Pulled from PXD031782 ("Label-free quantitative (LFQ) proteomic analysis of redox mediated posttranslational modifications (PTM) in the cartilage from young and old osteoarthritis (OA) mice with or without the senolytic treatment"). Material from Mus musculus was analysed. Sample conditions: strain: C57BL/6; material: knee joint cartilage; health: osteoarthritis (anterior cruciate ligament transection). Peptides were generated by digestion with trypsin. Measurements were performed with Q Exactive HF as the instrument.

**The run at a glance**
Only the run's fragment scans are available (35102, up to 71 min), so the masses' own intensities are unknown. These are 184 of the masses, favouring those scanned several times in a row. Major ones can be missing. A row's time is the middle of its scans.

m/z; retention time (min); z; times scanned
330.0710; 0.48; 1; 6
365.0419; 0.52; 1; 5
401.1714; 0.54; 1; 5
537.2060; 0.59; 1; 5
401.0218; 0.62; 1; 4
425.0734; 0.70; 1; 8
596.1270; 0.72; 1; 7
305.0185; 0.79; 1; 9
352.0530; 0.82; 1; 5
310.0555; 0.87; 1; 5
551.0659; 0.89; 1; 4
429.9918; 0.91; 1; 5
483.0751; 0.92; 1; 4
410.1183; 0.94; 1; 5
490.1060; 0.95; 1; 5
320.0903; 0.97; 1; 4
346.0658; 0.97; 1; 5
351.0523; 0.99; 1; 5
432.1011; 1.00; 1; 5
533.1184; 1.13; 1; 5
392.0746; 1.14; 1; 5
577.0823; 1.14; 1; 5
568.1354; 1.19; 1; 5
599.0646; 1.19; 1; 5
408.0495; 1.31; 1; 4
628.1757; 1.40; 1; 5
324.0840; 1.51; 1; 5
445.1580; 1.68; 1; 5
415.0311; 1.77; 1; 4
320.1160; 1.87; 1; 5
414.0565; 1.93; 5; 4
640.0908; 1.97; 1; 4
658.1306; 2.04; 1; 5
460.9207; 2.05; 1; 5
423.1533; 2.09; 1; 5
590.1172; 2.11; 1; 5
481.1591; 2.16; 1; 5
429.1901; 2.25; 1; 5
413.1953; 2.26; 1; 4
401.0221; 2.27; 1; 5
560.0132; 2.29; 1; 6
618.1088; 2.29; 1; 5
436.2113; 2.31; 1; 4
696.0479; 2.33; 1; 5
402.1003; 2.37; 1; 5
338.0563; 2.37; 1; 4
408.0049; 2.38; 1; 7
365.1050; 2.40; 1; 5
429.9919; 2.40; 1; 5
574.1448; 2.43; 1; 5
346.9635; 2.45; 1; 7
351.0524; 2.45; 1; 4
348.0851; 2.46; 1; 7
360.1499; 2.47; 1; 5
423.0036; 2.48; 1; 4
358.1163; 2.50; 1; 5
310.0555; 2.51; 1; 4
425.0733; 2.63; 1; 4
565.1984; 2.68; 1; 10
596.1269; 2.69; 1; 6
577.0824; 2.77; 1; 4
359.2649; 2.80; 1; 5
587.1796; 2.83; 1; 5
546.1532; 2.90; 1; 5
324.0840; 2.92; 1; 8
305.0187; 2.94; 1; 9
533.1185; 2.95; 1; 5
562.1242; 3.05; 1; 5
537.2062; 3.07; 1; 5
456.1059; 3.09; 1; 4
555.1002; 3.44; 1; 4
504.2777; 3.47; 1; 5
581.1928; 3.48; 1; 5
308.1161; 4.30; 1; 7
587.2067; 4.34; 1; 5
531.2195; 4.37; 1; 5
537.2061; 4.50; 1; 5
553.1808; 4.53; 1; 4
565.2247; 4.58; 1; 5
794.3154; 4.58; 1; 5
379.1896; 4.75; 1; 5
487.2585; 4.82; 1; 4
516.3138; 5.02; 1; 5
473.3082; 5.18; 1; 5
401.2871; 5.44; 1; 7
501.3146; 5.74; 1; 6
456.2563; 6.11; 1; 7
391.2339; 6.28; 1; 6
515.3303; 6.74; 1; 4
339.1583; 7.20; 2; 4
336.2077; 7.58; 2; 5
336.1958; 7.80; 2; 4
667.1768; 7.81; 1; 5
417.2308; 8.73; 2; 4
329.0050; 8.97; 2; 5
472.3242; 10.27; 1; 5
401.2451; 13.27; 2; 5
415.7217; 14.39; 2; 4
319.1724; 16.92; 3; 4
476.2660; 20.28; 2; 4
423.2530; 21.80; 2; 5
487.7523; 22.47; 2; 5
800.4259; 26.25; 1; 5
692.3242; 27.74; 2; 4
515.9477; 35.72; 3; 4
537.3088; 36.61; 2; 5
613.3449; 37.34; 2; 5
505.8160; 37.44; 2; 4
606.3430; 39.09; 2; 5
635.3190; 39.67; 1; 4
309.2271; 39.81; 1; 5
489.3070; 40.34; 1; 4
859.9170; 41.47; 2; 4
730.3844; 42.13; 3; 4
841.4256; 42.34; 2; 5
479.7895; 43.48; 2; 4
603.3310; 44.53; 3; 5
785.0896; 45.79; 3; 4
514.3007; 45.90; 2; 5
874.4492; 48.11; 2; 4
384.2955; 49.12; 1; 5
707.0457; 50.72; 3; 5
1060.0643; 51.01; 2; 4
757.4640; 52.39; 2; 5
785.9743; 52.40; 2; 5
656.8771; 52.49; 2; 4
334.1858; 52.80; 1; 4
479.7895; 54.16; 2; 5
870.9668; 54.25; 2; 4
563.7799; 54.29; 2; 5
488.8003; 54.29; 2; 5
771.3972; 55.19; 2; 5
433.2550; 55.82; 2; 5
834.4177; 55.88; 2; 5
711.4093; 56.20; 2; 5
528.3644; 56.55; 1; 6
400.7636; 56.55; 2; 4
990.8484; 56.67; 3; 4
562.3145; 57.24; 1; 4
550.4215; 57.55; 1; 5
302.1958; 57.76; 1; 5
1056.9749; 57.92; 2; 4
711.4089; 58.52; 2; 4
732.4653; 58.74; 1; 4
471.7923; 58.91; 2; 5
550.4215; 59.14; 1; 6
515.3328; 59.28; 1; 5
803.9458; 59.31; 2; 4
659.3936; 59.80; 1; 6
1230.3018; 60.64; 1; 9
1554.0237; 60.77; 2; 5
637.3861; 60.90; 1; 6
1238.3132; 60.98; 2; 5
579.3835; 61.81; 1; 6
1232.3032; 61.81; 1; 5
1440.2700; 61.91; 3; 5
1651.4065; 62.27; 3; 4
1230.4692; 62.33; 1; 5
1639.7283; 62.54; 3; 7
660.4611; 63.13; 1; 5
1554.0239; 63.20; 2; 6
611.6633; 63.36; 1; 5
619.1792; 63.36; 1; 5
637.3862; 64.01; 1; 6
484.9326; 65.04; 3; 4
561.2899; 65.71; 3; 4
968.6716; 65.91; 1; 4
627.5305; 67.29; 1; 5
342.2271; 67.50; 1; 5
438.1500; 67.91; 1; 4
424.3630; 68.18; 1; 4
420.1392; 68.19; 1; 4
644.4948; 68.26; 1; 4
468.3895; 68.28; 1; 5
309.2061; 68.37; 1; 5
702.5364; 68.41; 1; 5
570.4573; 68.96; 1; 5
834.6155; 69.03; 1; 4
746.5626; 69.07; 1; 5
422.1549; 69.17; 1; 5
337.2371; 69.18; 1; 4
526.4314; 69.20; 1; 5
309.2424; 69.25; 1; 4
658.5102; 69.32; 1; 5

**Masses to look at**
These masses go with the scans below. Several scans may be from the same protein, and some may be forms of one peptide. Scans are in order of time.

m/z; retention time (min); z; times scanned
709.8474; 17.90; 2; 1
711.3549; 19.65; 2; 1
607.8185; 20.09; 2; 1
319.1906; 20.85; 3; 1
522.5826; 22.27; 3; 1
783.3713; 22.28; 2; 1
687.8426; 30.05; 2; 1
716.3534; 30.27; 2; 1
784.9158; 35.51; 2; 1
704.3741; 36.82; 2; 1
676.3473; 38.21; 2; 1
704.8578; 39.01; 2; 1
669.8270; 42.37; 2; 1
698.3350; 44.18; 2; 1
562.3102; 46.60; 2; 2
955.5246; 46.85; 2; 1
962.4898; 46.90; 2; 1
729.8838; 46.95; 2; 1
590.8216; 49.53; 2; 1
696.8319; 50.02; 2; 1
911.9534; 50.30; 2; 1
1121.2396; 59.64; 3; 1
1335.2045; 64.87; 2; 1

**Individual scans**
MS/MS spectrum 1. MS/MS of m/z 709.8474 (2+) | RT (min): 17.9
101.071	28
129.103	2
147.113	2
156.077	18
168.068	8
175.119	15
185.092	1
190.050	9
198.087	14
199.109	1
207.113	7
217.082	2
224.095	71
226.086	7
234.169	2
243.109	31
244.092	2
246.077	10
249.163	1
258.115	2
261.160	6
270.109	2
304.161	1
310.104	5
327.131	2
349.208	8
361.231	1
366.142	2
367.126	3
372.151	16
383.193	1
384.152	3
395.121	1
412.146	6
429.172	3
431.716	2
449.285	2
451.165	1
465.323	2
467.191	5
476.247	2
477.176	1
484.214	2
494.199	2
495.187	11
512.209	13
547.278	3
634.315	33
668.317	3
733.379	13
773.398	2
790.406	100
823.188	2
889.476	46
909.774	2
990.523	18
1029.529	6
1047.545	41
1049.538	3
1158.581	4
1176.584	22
Marked peaks: 175.119 is y1, 304.161 is y2, 476.247 is y4, 547.278 is y5, 634.315 is y6, 733.379 is y7, 790.406 is y8, 889.476 is y9, 990.523 is y10, 1047.545 is y11, 1176.584 is y12, 243.109 is b2, 372.151 is b3, 429.172 is b4, 1029.529 is y11-H2O, 1158.581 is y12-H2O, 226.086 is b2-NH3, 412.146 is b4-NH3, 512.209 is b5-H2O, 101.071 is a1, 244.092 is internal-NE
Sequence: (cam)-ANEGTVGVSAATER
Estimated confidence: 0.60
Source protein: Alkaline phosphatase, tissue-nonspecific isozyme (Alpl, P09242), if the peptide is right

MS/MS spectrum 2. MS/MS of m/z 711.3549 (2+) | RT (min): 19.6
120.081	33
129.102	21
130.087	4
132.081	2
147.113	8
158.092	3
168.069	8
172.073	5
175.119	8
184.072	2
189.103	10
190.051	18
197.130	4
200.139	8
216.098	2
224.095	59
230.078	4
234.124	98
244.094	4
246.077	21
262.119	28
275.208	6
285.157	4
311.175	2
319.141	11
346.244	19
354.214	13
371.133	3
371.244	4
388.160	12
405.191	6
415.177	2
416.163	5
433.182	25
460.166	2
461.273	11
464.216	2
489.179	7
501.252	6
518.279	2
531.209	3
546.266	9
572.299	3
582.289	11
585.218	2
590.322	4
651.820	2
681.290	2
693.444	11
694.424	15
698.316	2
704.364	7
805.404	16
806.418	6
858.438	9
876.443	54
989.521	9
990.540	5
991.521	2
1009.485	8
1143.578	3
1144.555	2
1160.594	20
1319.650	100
Marked peaks: 147.113 is y1, 275.208 is y2, 346.244 is y3, 461.273 is y4, 590.322 is y5, 704.364 is y6, 805.404 is y7, 876.443 is y8, 989.521 is y9, 1160.594 is y11, 262.119 is b2, 319.141 is b3, 433.182 is b4, 546.266 is b5, 129.102 is y1-H2O, 130.087 is y1-NH3, 572.299 is y5-H2O, 858.438 is y8-H2O, 1143.578 is y11-NH3, 415.177 is b4-H2O, 234.124 is a2, 405.191 is a4, 172.073 is internal-GN, 200.139 is internal-AK, 216.098 is internal-TN, 244.094 is internal-NE, 285.157 is internal-GNI, 460.166 is internal-TNED, 120.081 is F immonium
Sequence: (cam)-GFGNIATNEDAKK
Estimated confidence: 0.65
Source protein: Fibrinogen beta chain (Fgb, Q8K0E8), if the peptide is right

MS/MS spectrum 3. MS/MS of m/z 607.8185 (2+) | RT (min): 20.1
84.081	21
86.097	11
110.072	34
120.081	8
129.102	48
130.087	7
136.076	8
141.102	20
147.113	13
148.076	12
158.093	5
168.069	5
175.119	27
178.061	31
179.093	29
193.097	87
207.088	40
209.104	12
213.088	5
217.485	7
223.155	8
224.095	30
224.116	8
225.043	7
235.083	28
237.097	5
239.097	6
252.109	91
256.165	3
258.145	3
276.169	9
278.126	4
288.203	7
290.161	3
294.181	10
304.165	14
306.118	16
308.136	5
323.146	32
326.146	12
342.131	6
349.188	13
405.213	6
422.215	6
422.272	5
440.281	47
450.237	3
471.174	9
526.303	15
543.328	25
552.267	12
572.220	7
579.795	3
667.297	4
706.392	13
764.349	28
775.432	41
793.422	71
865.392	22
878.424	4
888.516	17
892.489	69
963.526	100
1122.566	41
Marked peaks: 175.119 is y1, 288.203 is y2, 543.328 is y5, 706.392 is y6, 793.422 is y7, 892.489 is y8, 963.526 is y9, 252.109 is b2, 323.146 is b3, 422.215 is b4, 158.093 is y1-NH3, 526.303 is y5-NH3, 224.116 is a2, 258.145 is internal-AVS, 86.097 is L/I immonium, 110.072 is H immonium, 136.076 is Y immonium
Sequence: GH(cam)AVSYPASIR
Estimated confidence: 0.40
Alternative assignments: (cam)-GHAVSYPASIR - 0.30
Too few site-determining ions to place the modification firmly.
Source protein: Tenascin XB (Tnxb, A0A5F8MPH8), if the peptide is right

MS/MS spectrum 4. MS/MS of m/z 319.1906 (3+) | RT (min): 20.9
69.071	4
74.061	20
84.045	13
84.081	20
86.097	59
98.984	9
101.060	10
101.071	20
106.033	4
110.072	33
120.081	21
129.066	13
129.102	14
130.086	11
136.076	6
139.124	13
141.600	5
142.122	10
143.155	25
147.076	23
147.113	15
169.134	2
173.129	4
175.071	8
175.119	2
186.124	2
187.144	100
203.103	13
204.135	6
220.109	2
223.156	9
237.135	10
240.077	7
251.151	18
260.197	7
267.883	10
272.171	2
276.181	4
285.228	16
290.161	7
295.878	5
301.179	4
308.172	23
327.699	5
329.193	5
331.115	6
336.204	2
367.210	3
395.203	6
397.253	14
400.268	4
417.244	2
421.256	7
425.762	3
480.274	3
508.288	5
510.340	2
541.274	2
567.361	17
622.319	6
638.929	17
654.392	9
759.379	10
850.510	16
Marked peaks: 147.113 is y1, 74.061 is y1 2+, 260.197 is y2, 397.253 is y3, 510.340 is y4, 567.361 is y5, 654.392 is y6, 327.699 is y6 2+, 129.102 is y1-H2O, 130.086 is y1-NH3, 187.144 is a2, 308.172 is internal-GIH, 395.203 is internal-SGIH, 421.256 is internal-GIHL, 84.081 is K-NH3 immonium, 86.097 is L/I immonium, 110.072 is H immonium
Sequence: TISSGIHLK
Estimated confidence: 0.99
Source protein: Platelet factor 4 (Pf4, Q9Z126)

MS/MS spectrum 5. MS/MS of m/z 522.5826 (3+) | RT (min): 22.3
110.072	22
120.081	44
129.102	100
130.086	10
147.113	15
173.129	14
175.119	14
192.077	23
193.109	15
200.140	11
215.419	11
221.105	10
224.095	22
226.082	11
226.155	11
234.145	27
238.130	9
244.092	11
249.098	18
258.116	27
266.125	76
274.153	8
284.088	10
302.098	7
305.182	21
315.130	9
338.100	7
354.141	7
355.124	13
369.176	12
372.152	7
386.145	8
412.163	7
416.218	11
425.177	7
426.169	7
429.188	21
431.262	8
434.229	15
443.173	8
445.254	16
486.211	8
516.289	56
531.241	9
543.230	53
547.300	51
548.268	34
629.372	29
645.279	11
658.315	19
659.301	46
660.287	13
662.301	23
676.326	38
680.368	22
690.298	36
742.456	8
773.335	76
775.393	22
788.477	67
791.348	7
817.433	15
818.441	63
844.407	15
Marked peaks: 147.113 is y1, 234.145 is y2, 305.182 is y3, 434.229 is y4, 548.268 is y5, 676.326 is y6, 775.393 is y7, 266.125 is b2, 429.188 is b3, 486.211 is b4, 543.230 is b5, 690.298 is b6, 791.348 is b7, 129.102 is y1-H2O, 130.086 is y1-NH3, 416.218 is y4-H2O, 531.241 is y5-NH3, 658.315 is y6-H2O, 659.301 is y6-NH3, 773.335 is b7-H2O, 238.130 is a2, 662.301 is a6, 226.082 is internal-NE-H2O, 244.092 is internal-NE, 315.130 is internal-NEA, 354.141 is internal-QNE-H2O, 372.152 is internal-QNE, 110.072 is H immonium, 120.081 is F immonium
Sequence: (cam)-AHYGGFTVQNEASK
Estimated confidence: 0.55
Alternative assignments: AH(cam)YGGFTVQNEASK - 0.15
Too few site-determining ions to place the modification firmly.
Source protein: Fibrinogen beta chain (Fgb, Q8K0E8), if the peptide is right

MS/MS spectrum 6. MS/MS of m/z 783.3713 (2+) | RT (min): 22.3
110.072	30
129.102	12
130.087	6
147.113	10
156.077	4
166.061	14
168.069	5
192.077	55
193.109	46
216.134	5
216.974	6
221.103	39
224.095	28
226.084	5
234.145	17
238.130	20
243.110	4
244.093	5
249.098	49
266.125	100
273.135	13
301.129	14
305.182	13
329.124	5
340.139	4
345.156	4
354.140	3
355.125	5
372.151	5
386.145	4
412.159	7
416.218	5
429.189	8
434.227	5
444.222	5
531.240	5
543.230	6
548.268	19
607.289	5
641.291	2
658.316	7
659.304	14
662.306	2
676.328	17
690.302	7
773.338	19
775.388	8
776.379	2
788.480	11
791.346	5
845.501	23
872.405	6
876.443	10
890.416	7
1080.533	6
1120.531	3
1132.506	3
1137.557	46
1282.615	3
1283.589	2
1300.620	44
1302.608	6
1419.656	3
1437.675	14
Marked peaks: 147.113 is y1, 234.145 is y2, 305.182 is y3, 434.227 is y4, 548.268 is y5, 676.328 is y6, 775.388 is y7, 876.443 is y8, 1080.533 is y10, 1137.557 is y11, 1300.620 is y12, 1437.675 is y13, 266.125 is b2, 429.189 is b3, 543.230 is b5, 690.302 is b6, 791.346 is b7, 890.416 is b8, 1132.506 is b10, 129.102 is y1-H2O, 130.087 is y1-NH3, 216.134 is y2-H2O, 416.218 is y4-H2O, 531.240 is y5-NH3, 658.316 is y6-H2O, 659.304 is y6-NH3, 1120.531 is y11-NH3, 1282.615 is y12-H2O, 1283.589 is y12-NH3, 773.338 is b7-H2O, 872.405 is b8-H2O, 238.130 is a2, 662.306 is a6, 226.084 is internal-NE-H2O, 243.110 is internal-QN, 244.093 is internal-NE, 273.135 is internal-HY-CO, 301.129 is internal-HY, 354.140 is internal-QNE-H2O, 372.151 is internal-QNE, 110.072 is H immonium
Sequence: (cam)-AHYGGFTVQNEASK
Estimated confidence: 0.55
Alternative assignments: AH(cam)YGGFTVQNEASK - 0.25
Too few site-determining ions to place the modification firmly.
Source protein: Fibrinogen beta chain (Fgb, Q8K0E8)

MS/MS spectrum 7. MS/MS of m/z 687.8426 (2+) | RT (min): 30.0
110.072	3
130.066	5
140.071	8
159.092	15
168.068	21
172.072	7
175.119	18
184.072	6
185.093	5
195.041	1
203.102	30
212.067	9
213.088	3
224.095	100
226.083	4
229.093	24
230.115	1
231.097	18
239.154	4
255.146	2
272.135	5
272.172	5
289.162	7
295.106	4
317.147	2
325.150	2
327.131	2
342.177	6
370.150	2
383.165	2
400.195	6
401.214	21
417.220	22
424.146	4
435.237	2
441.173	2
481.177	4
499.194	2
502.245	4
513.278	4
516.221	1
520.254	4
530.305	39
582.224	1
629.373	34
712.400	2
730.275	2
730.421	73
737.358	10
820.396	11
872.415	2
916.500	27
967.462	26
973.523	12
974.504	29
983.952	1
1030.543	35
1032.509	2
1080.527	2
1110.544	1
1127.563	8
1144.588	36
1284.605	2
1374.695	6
Marked peaks: 175.119 is y1, 289.162 is y2, 417.220 is y3, 530.305 is y4, 629.373 is y5, 730.421 is y6, 916.500 is y7, 973.523 is y8, 1030.543 is y9, 1144.588 is y10, 231.097 is b2, 272.135 is y2-NH3, 400.195 is y3-NH3, 513.278 is y4-NH3, 1127.563 is y10-NH3, 213.088 is b2-H2O, 327.131 is b3-H2O, 441.173 is b5-H2O, 203.102 is a2, 317.147 is a3, 172.072 is internal-NG, 229.093 is internal-NGG, 159.092 is W immonium
Sequence: TENGGWTVIQNR
Estimated confidence: 0.99
Source protein: Fibrinogen beta chain (Fgb, Q8K0E8)

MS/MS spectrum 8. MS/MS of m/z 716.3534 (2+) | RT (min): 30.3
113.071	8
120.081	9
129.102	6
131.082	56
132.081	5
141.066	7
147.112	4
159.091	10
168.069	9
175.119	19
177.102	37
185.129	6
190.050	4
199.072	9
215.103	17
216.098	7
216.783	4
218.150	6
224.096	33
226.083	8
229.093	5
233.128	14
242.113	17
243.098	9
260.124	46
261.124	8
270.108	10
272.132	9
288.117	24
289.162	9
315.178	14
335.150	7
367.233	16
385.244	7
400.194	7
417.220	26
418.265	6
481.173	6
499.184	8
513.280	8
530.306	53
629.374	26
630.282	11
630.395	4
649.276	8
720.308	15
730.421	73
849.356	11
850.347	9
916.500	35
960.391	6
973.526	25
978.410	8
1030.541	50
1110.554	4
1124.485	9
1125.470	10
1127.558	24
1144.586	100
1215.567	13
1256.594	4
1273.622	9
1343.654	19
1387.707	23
Compared with scan 7, this peptide measures about 57.02 Da heavier. Recurring here: scan 7's y3, y4, y5, y6, y7, y8, y9 and y10. Shifted by that mass: scan 7's b2 to 288.117.
Marked peaks: 175.119 is y1, 289.162 is y2, 417.220 is y3, 530.306 is y4, 629.374 is y5, 730.421 is y6, 916.500 is y7, 973.526 is y8, 1030.541 is y9, 1144.586 is y10, 1273.622 is y11, 288.117 is b2, 272.132 is y2-NH3, 400.194 is y3-NH3, 513.280 is y4-NH3, 1127.558 is y10-NH3, 1256.594 is y11-NH3, 270.108 is b2-H2O, 499.184 is b5-NH3, 131.082 is a1, 260.124 is a2, 229.093 is internal-NGG, 159.091 is W immonium
Sequence: (cam)-TENGGWTVIQNR
Estimated confidence: 0.80
Source protein: Fibrinogen beta chain (Fgb, Q8K0E8), if the peptide is right

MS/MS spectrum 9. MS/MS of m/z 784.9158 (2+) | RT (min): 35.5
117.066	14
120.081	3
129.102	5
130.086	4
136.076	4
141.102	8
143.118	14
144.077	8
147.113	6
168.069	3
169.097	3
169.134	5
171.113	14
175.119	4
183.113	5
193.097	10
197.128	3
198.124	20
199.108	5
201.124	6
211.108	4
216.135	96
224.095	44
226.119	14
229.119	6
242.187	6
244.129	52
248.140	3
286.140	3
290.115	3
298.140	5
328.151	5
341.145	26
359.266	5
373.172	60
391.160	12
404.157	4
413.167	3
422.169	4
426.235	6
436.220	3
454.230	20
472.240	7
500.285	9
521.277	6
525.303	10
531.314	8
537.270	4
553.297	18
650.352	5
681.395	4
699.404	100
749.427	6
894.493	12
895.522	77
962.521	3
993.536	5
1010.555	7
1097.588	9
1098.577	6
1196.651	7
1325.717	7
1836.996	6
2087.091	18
Marked peaks: 147.113 is y1, 359.266 is y3, 531.314 is y5, 699.404 is y7, 895.522 is y9, 1010.555 is y10, 1097.588 is y11, 1196.651 is y12, 244.129 is b2, 373.172 is b3, 472.240 is b4, 129.102 is y1-H2O, 130.086 is y1-NH3, 681.395 is y7-H2O, 226.119 is b2-H2O, 454.230 is b4-H2O, 117.066 is a1, 216.135 is a2, 141.102 is internal-PA-CO, 169.097 is internal-PA, 169.134 is internal-PV-CO, 197.128 is internal-PV, 201.124 is internal-VE-CO, 211.108 is internal-VE-H2O, 229.119 is internal-VE, 286.140 is internal-GDL, 341.145 is internal-PAGD, 537.270 is internal-PVPAGD, 553.297 is internal-PAGDLV
Sequence: (cam)-SVEVSDPVPAGDLVK
Estimated confidence: 0.70
Source protein: Protein-glutamine gamma-glutamyltransferase 2 (Tgm2, P21981), if the peptide is right

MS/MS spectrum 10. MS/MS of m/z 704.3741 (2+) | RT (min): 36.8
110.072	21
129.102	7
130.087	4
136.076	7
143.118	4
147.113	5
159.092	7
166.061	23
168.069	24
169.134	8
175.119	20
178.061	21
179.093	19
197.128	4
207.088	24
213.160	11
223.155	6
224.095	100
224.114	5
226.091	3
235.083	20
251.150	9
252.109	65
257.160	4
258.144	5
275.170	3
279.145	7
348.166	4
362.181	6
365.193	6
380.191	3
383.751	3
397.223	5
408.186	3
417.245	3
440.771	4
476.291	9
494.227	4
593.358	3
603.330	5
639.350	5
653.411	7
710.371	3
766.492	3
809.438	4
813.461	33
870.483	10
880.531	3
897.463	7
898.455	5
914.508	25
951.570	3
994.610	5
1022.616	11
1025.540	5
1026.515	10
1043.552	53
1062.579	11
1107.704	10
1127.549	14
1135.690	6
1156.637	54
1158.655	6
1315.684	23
Marked peaks: 175.119 is y1, 417.245 is y3, 603.330 is y4, 813.461 is y6, 914.508 is y7, 1043.552 is y8, 1156.637 is y9, 252.109 is b2, 365.193 is b3, 1025.540 is y8-H2O, 224.114 is a2, 397.223 is internal-PIW, 639.350 is internal-PIWIE, 110.072 is H immonium, 159.092 is W immonium
Sequence: GH(cam)LETPIWIER
Estimated confidence: 0.55
Alternative assignments: (cam)-GHLETPIWIER - 0.15
Too few site-determining ions to place the modification firmly.
Source protein: Neutral alpha-glucosidase AB (Ganab, Q8BHN3), if the peptide is right

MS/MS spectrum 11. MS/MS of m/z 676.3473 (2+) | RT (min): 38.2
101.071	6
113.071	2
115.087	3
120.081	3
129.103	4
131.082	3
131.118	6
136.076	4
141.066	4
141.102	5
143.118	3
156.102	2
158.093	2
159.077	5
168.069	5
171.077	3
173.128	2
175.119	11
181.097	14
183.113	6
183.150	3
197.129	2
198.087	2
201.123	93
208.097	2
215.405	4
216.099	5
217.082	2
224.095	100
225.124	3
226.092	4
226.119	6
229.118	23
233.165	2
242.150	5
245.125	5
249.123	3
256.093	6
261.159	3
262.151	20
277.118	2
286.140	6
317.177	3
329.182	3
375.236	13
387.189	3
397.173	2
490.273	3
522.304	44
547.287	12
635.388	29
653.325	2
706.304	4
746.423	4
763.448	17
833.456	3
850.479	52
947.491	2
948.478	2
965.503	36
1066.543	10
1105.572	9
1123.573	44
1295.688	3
Marked peaks: 175.119 is y1, 262.151 is y2, 375.236 is y3, 522.304 is y4, 635.388 is y5, 763.448 is y6, 850.479 is y7, 965.503 is y8, 1123.573 is y10, 229.118 is b2, 286.140 is b3, 387.189 is b4, 158.093 is y1-NH3, 245.125 is y2-NH3, 746.423 is y6-NH3, 833.456 is y7-NH3, 947.491 is y8-H2O, 948.478 is y8-NH3, 1105.572 is y10-H2O, 201.123 is a2, 131.082 is internal-GT-CO, 141.066 is internal-GT-H2O, 159.077 is internal-GT, 198.087 is internal-SQ-H2O, 216.099 is internal-SQ, 217.082 is internal-TD, 233.165 is internal-IF-CO, 242.150 is internal-QI, 261.159 is internal-IF, 329.182 is internal-SQI, 101.071 is Q immonium, 120.081 is F immonium
Sequence: DLGTDSQIFISR
Estimated confidence: 0.99
Source protein: Rab GDP dissociation inhibitor beta (Gdi2, Q61598)

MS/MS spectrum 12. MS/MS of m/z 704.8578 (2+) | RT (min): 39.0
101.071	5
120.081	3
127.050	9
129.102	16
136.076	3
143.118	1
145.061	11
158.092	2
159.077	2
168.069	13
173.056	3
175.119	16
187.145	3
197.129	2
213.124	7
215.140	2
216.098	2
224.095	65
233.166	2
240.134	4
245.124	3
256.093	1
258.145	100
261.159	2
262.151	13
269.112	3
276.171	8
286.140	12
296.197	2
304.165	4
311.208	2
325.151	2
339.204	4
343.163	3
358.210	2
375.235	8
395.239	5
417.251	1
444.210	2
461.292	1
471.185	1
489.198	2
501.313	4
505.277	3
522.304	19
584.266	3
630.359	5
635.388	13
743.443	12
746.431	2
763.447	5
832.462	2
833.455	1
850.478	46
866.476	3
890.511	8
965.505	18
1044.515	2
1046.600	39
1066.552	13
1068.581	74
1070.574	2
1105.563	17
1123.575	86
Compared with scan 11, this peptide measures about 57.02 Da heavier. Shared peaks include scan 11's y2, y3, y4, y5, y6, y7, y8 and y10. Shifted by that mass: scan 11's b2 to 286.140, b3 to 343.163, b4 to 444.210.
Marked peaks: 175.119 is y1, 262.151 is y2, 375.235 is y3, 522.304 is y4, 635.388 is y5, 763.447 is y6, 850.478 is y7, 965.505 is y8, 1066.552 is y9, 1123.575 is y10, 173.056 is b1, 286.140 is b2, 343.163 is b3, 444.210 is b4, 158.092 is y1-NH3, 245.124 is y2-NH3, 358.210 is y3-NH3, 505.277 is y4-NH3, 832.462 is y7-H2O, 833.455 is y7-NH3, 1105.563 is y10-H2O, 325.151 is b3-H2O, 145.061 is a1, 258.145 is a2, 159.077 is internal-GT, 216.098 is internal-SQ, 233.166 is internal-IF-CO, 261.159 is internal-IF, 101.071 is Q immonium, 120.081 is F immonium
Sequence: (cam)-DLGTDSQIFISR
Estimated confidence: 0.80
Alternative assignments: D(cam)LGTDSQIFISR - 0.05
Too few site-determining ions to place the modification firmly.
Source protein: Rab GDP dissociation inhibitor beta (Gdi2, Q61598)

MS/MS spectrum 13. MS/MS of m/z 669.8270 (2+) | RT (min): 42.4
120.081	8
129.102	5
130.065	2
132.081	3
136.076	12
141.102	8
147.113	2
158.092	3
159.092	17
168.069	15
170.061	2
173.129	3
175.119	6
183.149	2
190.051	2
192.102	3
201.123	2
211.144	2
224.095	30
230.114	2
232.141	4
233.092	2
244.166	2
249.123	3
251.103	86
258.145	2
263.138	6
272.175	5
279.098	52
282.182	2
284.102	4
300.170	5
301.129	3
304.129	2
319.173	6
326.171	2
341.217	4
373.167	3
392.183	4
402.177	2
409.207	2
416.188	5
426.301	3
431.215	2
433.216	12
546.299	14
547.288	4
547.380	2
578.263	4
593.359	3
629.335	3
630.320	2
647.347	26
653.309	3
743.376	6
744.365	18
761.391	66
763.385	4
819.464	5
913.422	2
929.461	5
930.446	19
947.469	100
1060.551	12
Marked peaks: 175.119 is y1, 232.141 is y2, 319.173 is y3, 433.216 is y4, 546.299 is y5, 647.347 is y6, 761.391 is y7, 947.469 is y8, 1060.551 is y9, 279.098 is b2, 392.183 is b3, 578.263 is b4, 158.092 is y1-NH3, 416.188 is y4-NH3, 629.335 is y6-H2O, 630.320 is y6-NH3, 743.376 is y7-H2O, 744.365 is y7-NH3, 929.461 is y8-H2O, 930.446 is y8-NH3, 251.103 is a2, 272.175 is internal-IW-CO, 300.170 is internal-IW, 301.129 is internal-WN, 402.177 is internal-WNT, 136.076 is Y immonium, 159.092 is W immonium
Sequence: DYIWNTLNSGR
Estimated confidence: 0.99
Source protein: Citrate synthase, mitochondrial (Cs, Q9CZU6)

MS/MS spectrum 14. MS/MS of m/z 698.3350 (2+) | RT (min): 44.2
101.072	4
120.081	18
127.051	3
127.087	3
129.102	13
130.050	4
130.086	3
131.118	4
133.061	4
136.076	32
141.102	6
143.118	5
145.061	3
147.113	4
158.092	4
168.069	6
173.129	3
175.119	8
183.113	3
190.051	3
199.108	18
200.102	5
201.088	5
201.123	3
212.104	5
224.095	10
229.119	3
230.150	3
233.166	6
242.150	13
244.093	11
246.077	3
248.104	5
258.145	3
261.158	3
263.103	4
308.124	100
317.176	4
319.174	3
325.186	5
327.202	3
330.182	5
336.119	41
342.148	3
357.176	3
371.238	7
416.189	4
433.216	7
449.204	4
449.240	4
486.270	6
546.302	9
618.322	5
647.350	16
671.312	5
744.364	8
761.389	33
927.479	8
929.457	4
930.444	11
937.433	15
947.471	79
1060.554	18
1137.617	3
Relative to scan 13, the neutral mass is about 57.02 Da heavier. Recurring here: scan 13's y1, y3, y4, y5, y6, y7, y8 and y9. Shifted by that mass: that scan's b2 to 336.119, b3 to 449.204.
Marked peaks: 175.119 is y1, 319.174 is y3, 433.216 is y4, 546.302 is y5, 647.350 is y6, 761.389 is y7, 947.471 is y8, 1060.554 is y9, 336.119 is b2, 449.204 is b3, 158.092 is y1-NH3, 416.189 is y4-NH3, 744.364 is y7-NH3, 929.457 is y8-H2O, 930.444 is y8-NH3, 145.061 is a1, 308.124 is a2, 136.076 is Y immonium
Sequence: (cam)-DYIWNTLNSGR
Estimated confidence: 0.70
Source protein: Citrate synthase, mitochondrial (Cs, Q9CZU6), if the peptide is right

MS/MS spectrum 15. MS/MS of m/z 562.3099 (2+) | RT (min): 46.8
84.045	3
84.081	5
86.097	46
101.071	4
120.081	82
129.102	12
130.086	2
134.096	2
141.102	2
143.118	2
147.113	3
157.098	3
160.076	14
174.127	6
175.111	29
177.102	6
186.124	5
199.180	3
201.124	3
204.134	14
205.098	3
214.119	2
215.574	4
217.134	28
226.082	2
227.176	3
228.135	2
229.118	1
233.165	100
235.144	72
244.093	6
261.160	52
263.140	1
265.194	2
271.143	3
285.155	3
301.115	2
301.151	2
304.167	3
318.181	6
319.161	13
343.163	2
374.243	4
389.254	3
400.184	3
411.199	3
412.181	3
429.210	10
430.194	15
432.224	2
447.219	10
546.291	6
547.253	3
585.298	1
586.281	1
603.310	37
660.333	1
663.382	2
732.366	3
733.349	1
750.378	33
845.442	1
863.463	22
Marked peaks: 147.113 is y1, 204.134 is y2, 319.161 is y3, 447.219 is y4, 546.291 is y5, 603.310 is y6, 750.378 is y7, 863.463 is y8, 261.160 is b2, 374.243 is b3, 129.102 is y1-H2O, 130.086 is y1-NH3, 186.124 is y2-H2O, 301.151 is y3-H2O, 429.210 is y4-H2O, 430.194 is y4-NH3, 585.298 is y6-H2O, 586.281 is y6-NH3, 732.366 is y7-H2O, 733.349 is y7-NH3, 233.165 is a2, 157.098 is internal-GV, 177.102 is internal-FG-CO, 199.180 is internal-LL-CO, 205.098 is internal-FG, 227.176 is internal-LL, 228.135 is internal-VQ, 244.093 is internal-QD, 285.155 is internal-GVQ, 301.115 is internal-QDG, 304.167 is internal-FGV, 318.181 is internal-LFG, 343.163 is internal-VQD, 400.184 is internal-GVQD, 432.224 is internal-FGVQ, 84.045 is Q-NH3 immonium, 84.081 is K-NH3 immonium, 86.097 is L/I immonium, 101.071 is Q immonium, 120.081 is F immonium
Sequence: FLLFGVQDGK
Estimated confidence: 0.99
Source protein: Tenascin XB (Tnxb, A0A5F8MPH8)

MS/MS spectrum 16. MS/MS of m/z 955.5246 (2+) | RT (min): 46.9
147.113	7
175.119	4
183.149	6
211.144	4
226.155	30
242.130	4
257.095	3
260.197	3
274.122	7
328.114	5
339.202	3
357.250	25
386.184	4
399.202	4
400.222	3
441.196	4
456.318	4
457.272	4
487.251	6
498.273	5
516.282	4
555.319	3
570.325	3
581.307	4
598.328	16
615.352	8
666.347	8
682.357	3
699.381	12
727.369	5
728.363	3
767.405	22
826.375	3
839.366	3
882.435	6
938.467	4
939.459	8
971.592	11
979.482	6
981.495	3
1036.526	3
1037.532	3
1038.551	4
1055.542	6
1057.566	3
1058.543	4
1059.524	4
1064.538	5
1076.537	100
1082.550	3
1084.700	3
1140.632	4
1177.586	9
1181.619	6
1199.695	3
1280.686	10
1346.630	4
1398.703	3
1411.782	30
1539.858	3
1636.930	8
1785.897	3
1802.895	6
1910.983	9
Marked peaks: 147.113 is y1, 260.197 is y2, 357.250 is y3, 456.318 is y4, 971.592 is y9, 1199.695 is y11, 1411.782 is y13, 1636.930 is y15, 274.122 is b2, 826.375 is b7, 939.459 is b8, 328.114 is internal-PDD, 386.184 is internal-C(cam)PK, 441.196 is internal-PDDL, 516.282 is internal-PFATV, 615.352 is internal-PFATVV, 666.347 is internal-PKPDDL
Sequence: IC(cam)PKPDDLPFATVVPLK
Estimated confidence: 0.99
Source protein: Beta-2-glycoprotein 1 (Apoh, Q01339)

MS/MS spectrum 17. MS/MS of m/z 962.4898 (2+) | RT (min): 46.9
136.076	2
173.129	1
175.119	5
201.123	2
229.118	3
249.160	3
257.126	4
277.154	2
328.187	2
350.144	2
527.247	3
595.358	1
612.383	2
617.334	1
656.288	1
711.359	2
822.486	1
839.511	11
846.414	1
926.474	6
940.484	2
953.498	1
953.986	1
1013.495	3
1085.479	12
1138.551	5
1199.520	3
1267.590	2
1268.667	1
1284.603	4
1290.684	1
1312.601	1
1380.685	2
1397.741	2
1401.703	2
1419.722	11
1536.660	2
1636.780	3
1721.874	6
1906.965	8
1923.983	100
Marked peaks: 175.119 is y1, 612.383 is y5, 839.511 is y7, 1397.741 is y12, 277.154 is b2, 527.247 is b4, 656.288 is b5, 1085.479 is b9, 1199.520 is b10, 1312.601 is b11, 1636.780 is b14, 595.358 is y5-NH3, 822.486 is y7-NH3, 249.160 is a2, 1284.603 is a11, 953.498 is precursor-H2O 2+, 953.986 is precursor-NH3 2+, 1923.983 is precursor, 136.076 is Y immonium
Sequence: LYIDETVNDNIPLNLR with a sodium ion in place of a proton (+21.982 Da); the site is not settled
Estimated confidence: 0.90
Source protein: Fibrinogen beta chain (Fgb, Q8K0E8)

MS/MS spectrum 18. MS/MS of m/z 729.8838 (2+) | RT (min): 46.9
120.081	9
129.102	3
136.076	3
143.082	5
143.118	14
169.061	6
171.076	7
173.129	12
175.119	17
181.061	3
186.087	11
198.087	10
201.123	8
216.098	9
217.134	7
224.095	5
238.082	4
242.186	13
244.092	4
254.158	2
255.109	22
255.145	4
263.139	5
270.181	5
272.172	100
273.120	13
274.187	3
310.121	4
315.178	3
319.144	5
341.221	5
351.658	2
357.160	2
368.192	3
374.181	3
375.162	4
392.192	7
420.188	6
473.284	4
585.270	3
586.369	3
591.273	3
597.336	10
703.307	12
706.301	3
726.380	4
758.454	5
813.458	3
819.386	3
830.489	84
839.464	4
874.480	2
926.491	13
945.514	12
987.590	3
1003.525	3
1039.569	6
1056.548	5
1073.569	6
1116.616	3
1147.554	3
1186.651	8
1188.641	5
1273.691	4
Marked peaks: 175.119 is y1, 272.172 is y2, 597.336 is y5, 726.380 is y6, 839.464 is y7, 926.491 is y8, 1186.651 is y10, 216.098 is b2, 273.120 is b3, 420.188 is b4, 255.145 is y2-NH3, 198.087 is b2-H2O, 255.109 is b3-H2O, 392.192 is a4, 173.129 is internal-LS-CO, 201.123 is internal-LS, 120.081 is F immonium
Sequence: (cam)-GTGFLSIEPLDPR
Estimated confidence: 0.70
Source protein: Complement C4-B (C4b, P01029) (or a close relative), if the peptide is right

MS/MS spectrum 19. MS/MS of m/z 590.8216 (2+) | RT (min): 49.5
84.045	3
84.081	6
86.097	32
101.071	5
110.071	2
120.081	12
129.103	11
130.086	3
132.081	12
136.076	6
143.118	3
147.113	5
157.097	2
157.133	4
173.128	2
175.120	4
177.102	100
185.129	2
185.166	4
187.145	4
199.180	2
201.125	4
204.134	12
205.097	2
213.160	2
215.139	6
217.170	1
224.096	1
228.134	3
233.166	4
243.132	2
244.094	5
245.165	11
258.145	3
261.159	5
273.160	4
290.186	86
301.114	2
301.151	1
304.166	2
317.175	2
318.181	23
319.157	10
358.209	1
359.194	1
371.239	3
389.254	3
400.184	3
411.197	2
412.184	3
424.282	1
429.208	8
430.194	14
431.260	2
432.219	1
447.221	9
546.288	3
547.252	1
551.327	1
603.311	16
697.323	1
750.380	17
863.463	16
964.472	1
Compared with scan 15, this peptide measures about 57.02 Da heavier. The peaks in common include scan 15's y1, y2, y4, y5, y6, y7 and y8. Moved by the same mass: scan 15's b2 to 318.181.
Marked peaks: 147.113 is y1, 204.134 is y2, 447.221 is y4, 546.288 is y5, 603.311 is y6, 750.380 is y7, 863.463 is y8, 205.097 is b1, 318.181 is b2, 129.103 is y1-H2O, 130.086 is y1-NH3, 301.151 is y3-H2O, 429.208 is y4-H2O, 430.194 is y4-NH3, 177.102 is a1, 290.186 is a2, 157.097 is internal-GV, 228.134 is internal-VQ, 233.166 is internal-LF-CO, 244.094 is internal-QD, 261.159 is internal-LF, 301.114 is internal-QDG, 304.166 is internal-FGV, 400.184 is internal-GVQD, 84.045 is Q-NH3 immonium, 84.081 is K-NH3 immonium, 86.097 is L/I immonium, 101.071 is Q immonium, 120.081 is F immonium
Sequence: (cam)-FLLFGVQDGK
Estimated confidence: 0.85
Source protein: Tenascin XB (Tnxb, A0A5F8MPH8)

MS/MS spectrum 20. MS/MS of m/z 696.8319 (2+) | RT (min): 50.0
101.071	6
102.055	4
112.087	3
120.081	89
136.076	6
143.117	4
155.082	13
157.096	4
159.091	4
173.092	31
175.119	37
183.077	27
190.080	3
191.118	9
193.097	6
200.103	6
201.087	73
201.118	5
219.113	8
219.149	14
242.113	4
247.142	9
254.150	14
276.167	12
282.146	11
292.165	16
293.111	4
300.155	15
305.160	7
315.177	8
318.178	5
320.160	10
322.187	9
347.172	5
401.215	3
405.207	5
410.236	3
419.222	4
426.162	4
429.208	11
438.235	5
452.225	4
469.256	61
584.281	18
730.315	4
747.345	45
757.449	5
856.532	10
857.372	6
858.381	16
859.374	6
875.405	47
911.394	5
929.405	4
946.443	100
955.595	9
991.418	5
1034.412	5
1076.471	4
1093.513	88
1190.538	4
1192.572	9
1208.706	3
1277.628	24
Marked peaks: 175.119 is y1, 322.187 is y2, 469.256 is y3, 584.281 is y4, 747.345 is y5, 875.405 is y6, 946.443 is y7, 1093.513 is y8, 1192.572 is y9, 201.087 is b2, 300.155 is b3, 305.160 is y2-NH3, 452.225 is y3-NH3, 730.315 is y5-NH3, 858.381 is y6-NH3, 183.077 is b2-H2O, 282.146 is b3-H2O, 102.055 is a1, 173.092 is a2, 191.118 is internal-FA-CO, 200.103 is internal-AQ, 219.113 is internal-FA, 219.149 is internal-VF-CO, 247.142 is internal-VF, 347.172 is internal-FAQ, 101.071 is Q immonium, 112.087 is R-NH3 immonium, 120.081 is F immonium, 136.076 is Y immonium
Sequence: EAVFAQYDFFR
Estimated confidence: 0.99
Source protein: Tenascin XB (Tnxb, A0A5F8MPH8)

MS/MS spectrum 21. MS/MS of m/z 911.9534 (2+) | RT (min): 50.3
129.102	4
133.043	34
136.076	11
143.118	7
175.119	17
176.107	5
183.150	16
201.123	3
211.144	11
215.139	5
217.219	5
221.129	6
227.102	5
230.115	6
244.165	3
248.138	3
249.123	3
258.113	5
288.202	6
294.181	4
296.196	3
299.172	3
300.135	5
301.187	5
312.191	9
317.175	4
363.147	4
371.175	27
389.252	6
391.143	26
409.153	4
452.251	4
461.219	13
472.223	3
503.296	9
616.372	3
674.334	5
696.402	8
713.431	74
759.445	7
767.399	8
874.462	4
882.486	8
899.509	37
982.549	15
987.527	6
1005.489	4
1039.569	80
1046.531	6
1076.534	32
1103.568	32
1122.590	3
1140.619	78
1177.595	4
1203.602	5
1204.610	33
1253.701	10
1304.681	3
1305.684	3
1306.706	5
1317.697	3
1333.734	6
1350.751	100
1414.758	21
Marked peaks: 175.119 is y1, 288.202 is y2, 389.252 is y3, 503.296 is y4, 616.372 is y5, 713.431 is y6, 899.509 is y7, 1046.531 is y8, 1103.568 is y9, 1204.610 is y10, 1317.697 is y11, 1414.758 is y12, 249.123 is b2, 409.153 is b3, 696.402 is y6-NH3, 882.486 is y7-NH3, 982.549 is y8-CH4SO, 1039.569 is y9-CH4SO, 1140.619 is y10-CH4SO, 1253.701 is y11-CH4SO, 1350.751 is y12-CH4SO, 391.143 is b3-H2O, 221.129 is a2, 294.181 is internal-PLT-H2O, 312.191 is internal-PLT, 371.175 is internal-C(cam)PL, 472.223 is internal-TC(cam)PL, 133.043 is C(cam) immonium
Sequence: FTC(cam)PLTGM(ox)WPINTLR
Estimated confidence: 0.99
Source protein: Beta-2-glycoprotein 1 (Apoh, Q01339)

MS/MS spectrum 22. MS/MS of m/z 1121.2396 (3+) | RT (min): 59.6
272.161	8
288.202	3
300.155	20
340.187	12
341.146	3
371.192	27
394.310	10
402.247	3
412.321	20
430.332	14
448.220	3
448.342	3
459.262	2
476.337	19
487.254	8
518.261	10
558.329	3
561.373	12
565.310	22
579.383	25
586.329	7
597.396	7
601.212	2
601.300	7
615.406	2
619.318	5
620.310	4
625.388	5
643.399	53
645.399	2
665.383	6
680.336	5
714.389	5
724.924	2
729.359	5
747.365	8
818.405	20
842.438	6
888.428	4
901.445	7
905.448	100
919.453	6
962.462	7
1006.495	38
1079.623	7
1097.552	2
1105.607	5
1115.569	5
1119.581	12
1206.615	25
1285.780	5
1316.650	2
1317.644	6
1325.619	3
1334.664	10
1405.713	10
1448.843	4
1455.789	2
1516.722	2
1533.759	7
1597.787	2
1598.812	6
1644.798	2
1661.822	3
Marked peaks: 288.202 is y2, 402.247 is y3, 565.310 is y4, 680.336 is y5, 905.448 is y7, 1006.495 is y8, 1119.581 is y9, 1206.615 is y10, 1334.664 is y11, 1405.713 is y12, 1533.759 is y13, 1661.822 is y14, 300.155 is b2, 371.192 is b3, 518.261 is b4, 747.365 is b6, 818.405 is b7, 919.453 is b8, 1115.569 is b10, 888.428 is y7-NH3, 1316.650 is y11-H2O, 1317.644 is y11-NH3, 1644.798 is y14-NH3, 601.300 is b5-H2O, 729.359 is b6-H2O, 901.445 is b8-H2O, 272.161 is a2, 340.187 is internal-PLE, 341.146 is internal-PQD, 448.220 is internal-AFTQ, 487.254 is internal-PLEF
Sequence: (cam)-LEAFTQATPVPLEFVQQAQSLTPQDYNLR
Estimated confidence: 0.75
Source protein: Protein PRRC1 (Prrc1, Q3UPH1), if the peptide is right

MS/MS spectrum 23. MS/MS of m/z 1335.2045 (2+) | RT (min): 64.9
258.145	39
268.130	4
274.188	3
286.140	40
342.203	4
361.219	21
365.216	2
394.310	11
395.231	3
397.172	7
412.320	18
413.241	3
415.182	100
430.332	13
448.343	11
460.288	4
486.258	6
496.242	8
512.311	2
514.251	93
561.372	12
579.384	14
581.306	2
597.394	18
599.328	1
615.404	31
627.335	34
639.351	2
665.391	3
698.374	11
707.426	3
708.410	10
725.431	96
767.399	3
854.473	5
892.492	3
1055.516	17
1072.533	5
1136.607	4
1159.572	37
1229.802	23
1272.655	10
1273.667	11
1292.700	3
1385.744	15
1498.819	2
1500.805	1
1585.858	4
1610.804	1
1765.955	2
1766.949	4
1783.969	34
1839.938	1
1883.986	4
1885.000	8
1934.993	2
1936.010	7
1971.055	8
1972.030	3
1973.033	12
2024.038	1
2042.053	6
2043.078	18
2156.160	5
Marked peaks: nothing assigned
Sequence: unknown

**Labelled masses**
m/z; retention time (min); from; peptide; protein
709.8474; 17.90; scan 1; (cam)-ANEGTVGVSAATER (uncertain); Alpl, if the peptide is right
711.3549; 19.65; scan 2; (cam)-GFGNIATNEDAKK (uncertain); Fgb, if the peptide is right
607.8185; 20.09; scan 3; GH(cam)AVSYPASIR (only a guess); Tnxb, if the peptide is right
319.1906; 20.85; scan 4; TISSGIHLK; Pf4
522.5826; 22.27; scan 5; (cam)-AHYGGFTVQNEASK (uncertain); Fgb, if the peptide is right
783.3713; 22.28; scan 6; (cam)-AHYGGFTVQNEASK (site uncertain); Fgb
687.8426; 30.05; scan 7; TENGGWTVIQNR; Fgb
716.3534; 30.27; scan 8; (cam)-TENGGWTVIQNR (uncertain); Fgb, if the peptide is right
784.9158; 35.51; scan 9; (cam)-SVEVSDPVPAGDLVK (uncertain); Tgm2, if the peptide is right
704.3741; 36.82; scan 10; GH(cam)LETPIWIER (uncertain); Ganab, if the peptide is right
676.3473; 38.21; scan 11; DLGTDSQIFISR; Gdi2
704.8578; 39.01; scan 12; (cam)-DLGTDSQIFISR (site uncertain); Gdi2
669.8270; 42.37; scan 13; DYIWNTLNSGR; Cs
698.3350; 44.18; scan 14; (cam)-DYIWNTLNSGR (uncertain); Cs, if the peptide is right
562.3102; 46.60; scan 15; FLLFGVQDGK; Tnxb
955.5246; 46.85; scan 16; IC(cam)PKPDDLPFATVVPLK; Apoh
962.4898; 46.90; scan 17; LYIDETVNDNIPLNLR with a sodium ion in place of a proton (+21.982 Da); the site is not settled; Fgb
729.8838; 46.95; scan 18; (cam)-GTGFLSIEPLDPR (uncertain); C4b (or a close relative), if the peptide is right
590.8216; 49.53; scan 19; (cam)-FLLFGVQDGK; Tnxb
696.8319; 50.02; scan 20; EAVFAQYDFFR; Tnxb
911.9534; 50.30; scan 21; FTC(cam)PLTGM(ox)WPINTLR; Apoh
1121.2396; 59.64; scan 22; (cam)-LEAFTQATPVPLEFVQQAQSLTPQDYNLR (uncertain); Prrc1, if the peptide is right
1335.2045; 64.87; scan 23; unlabelled; -

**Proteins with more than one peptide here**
- Scans 6, 7 and 17: 3 peptides of Fibrinogen beta chain (Fgb, Q8K0E8). These scans cover residues 171-186, 264-275 and 344-357 of its 481 residues. Scans 2, 5 and 8 may belong here too.
- Scans 15, 19 and 20: 2 peptides of Tenascin XB (Tnxb, A0A5F8MPH8). These scans cover residues 1966-1975 and 4239-4249 of its 4356 residues. Scan 3 may belong here too.
- Scans 16 and 21: 2 peptides of Beta-2-glycoprotein 1 (Apoh, Q01339). These scans cover residues 22-38 and 64-78 of its 345 residues.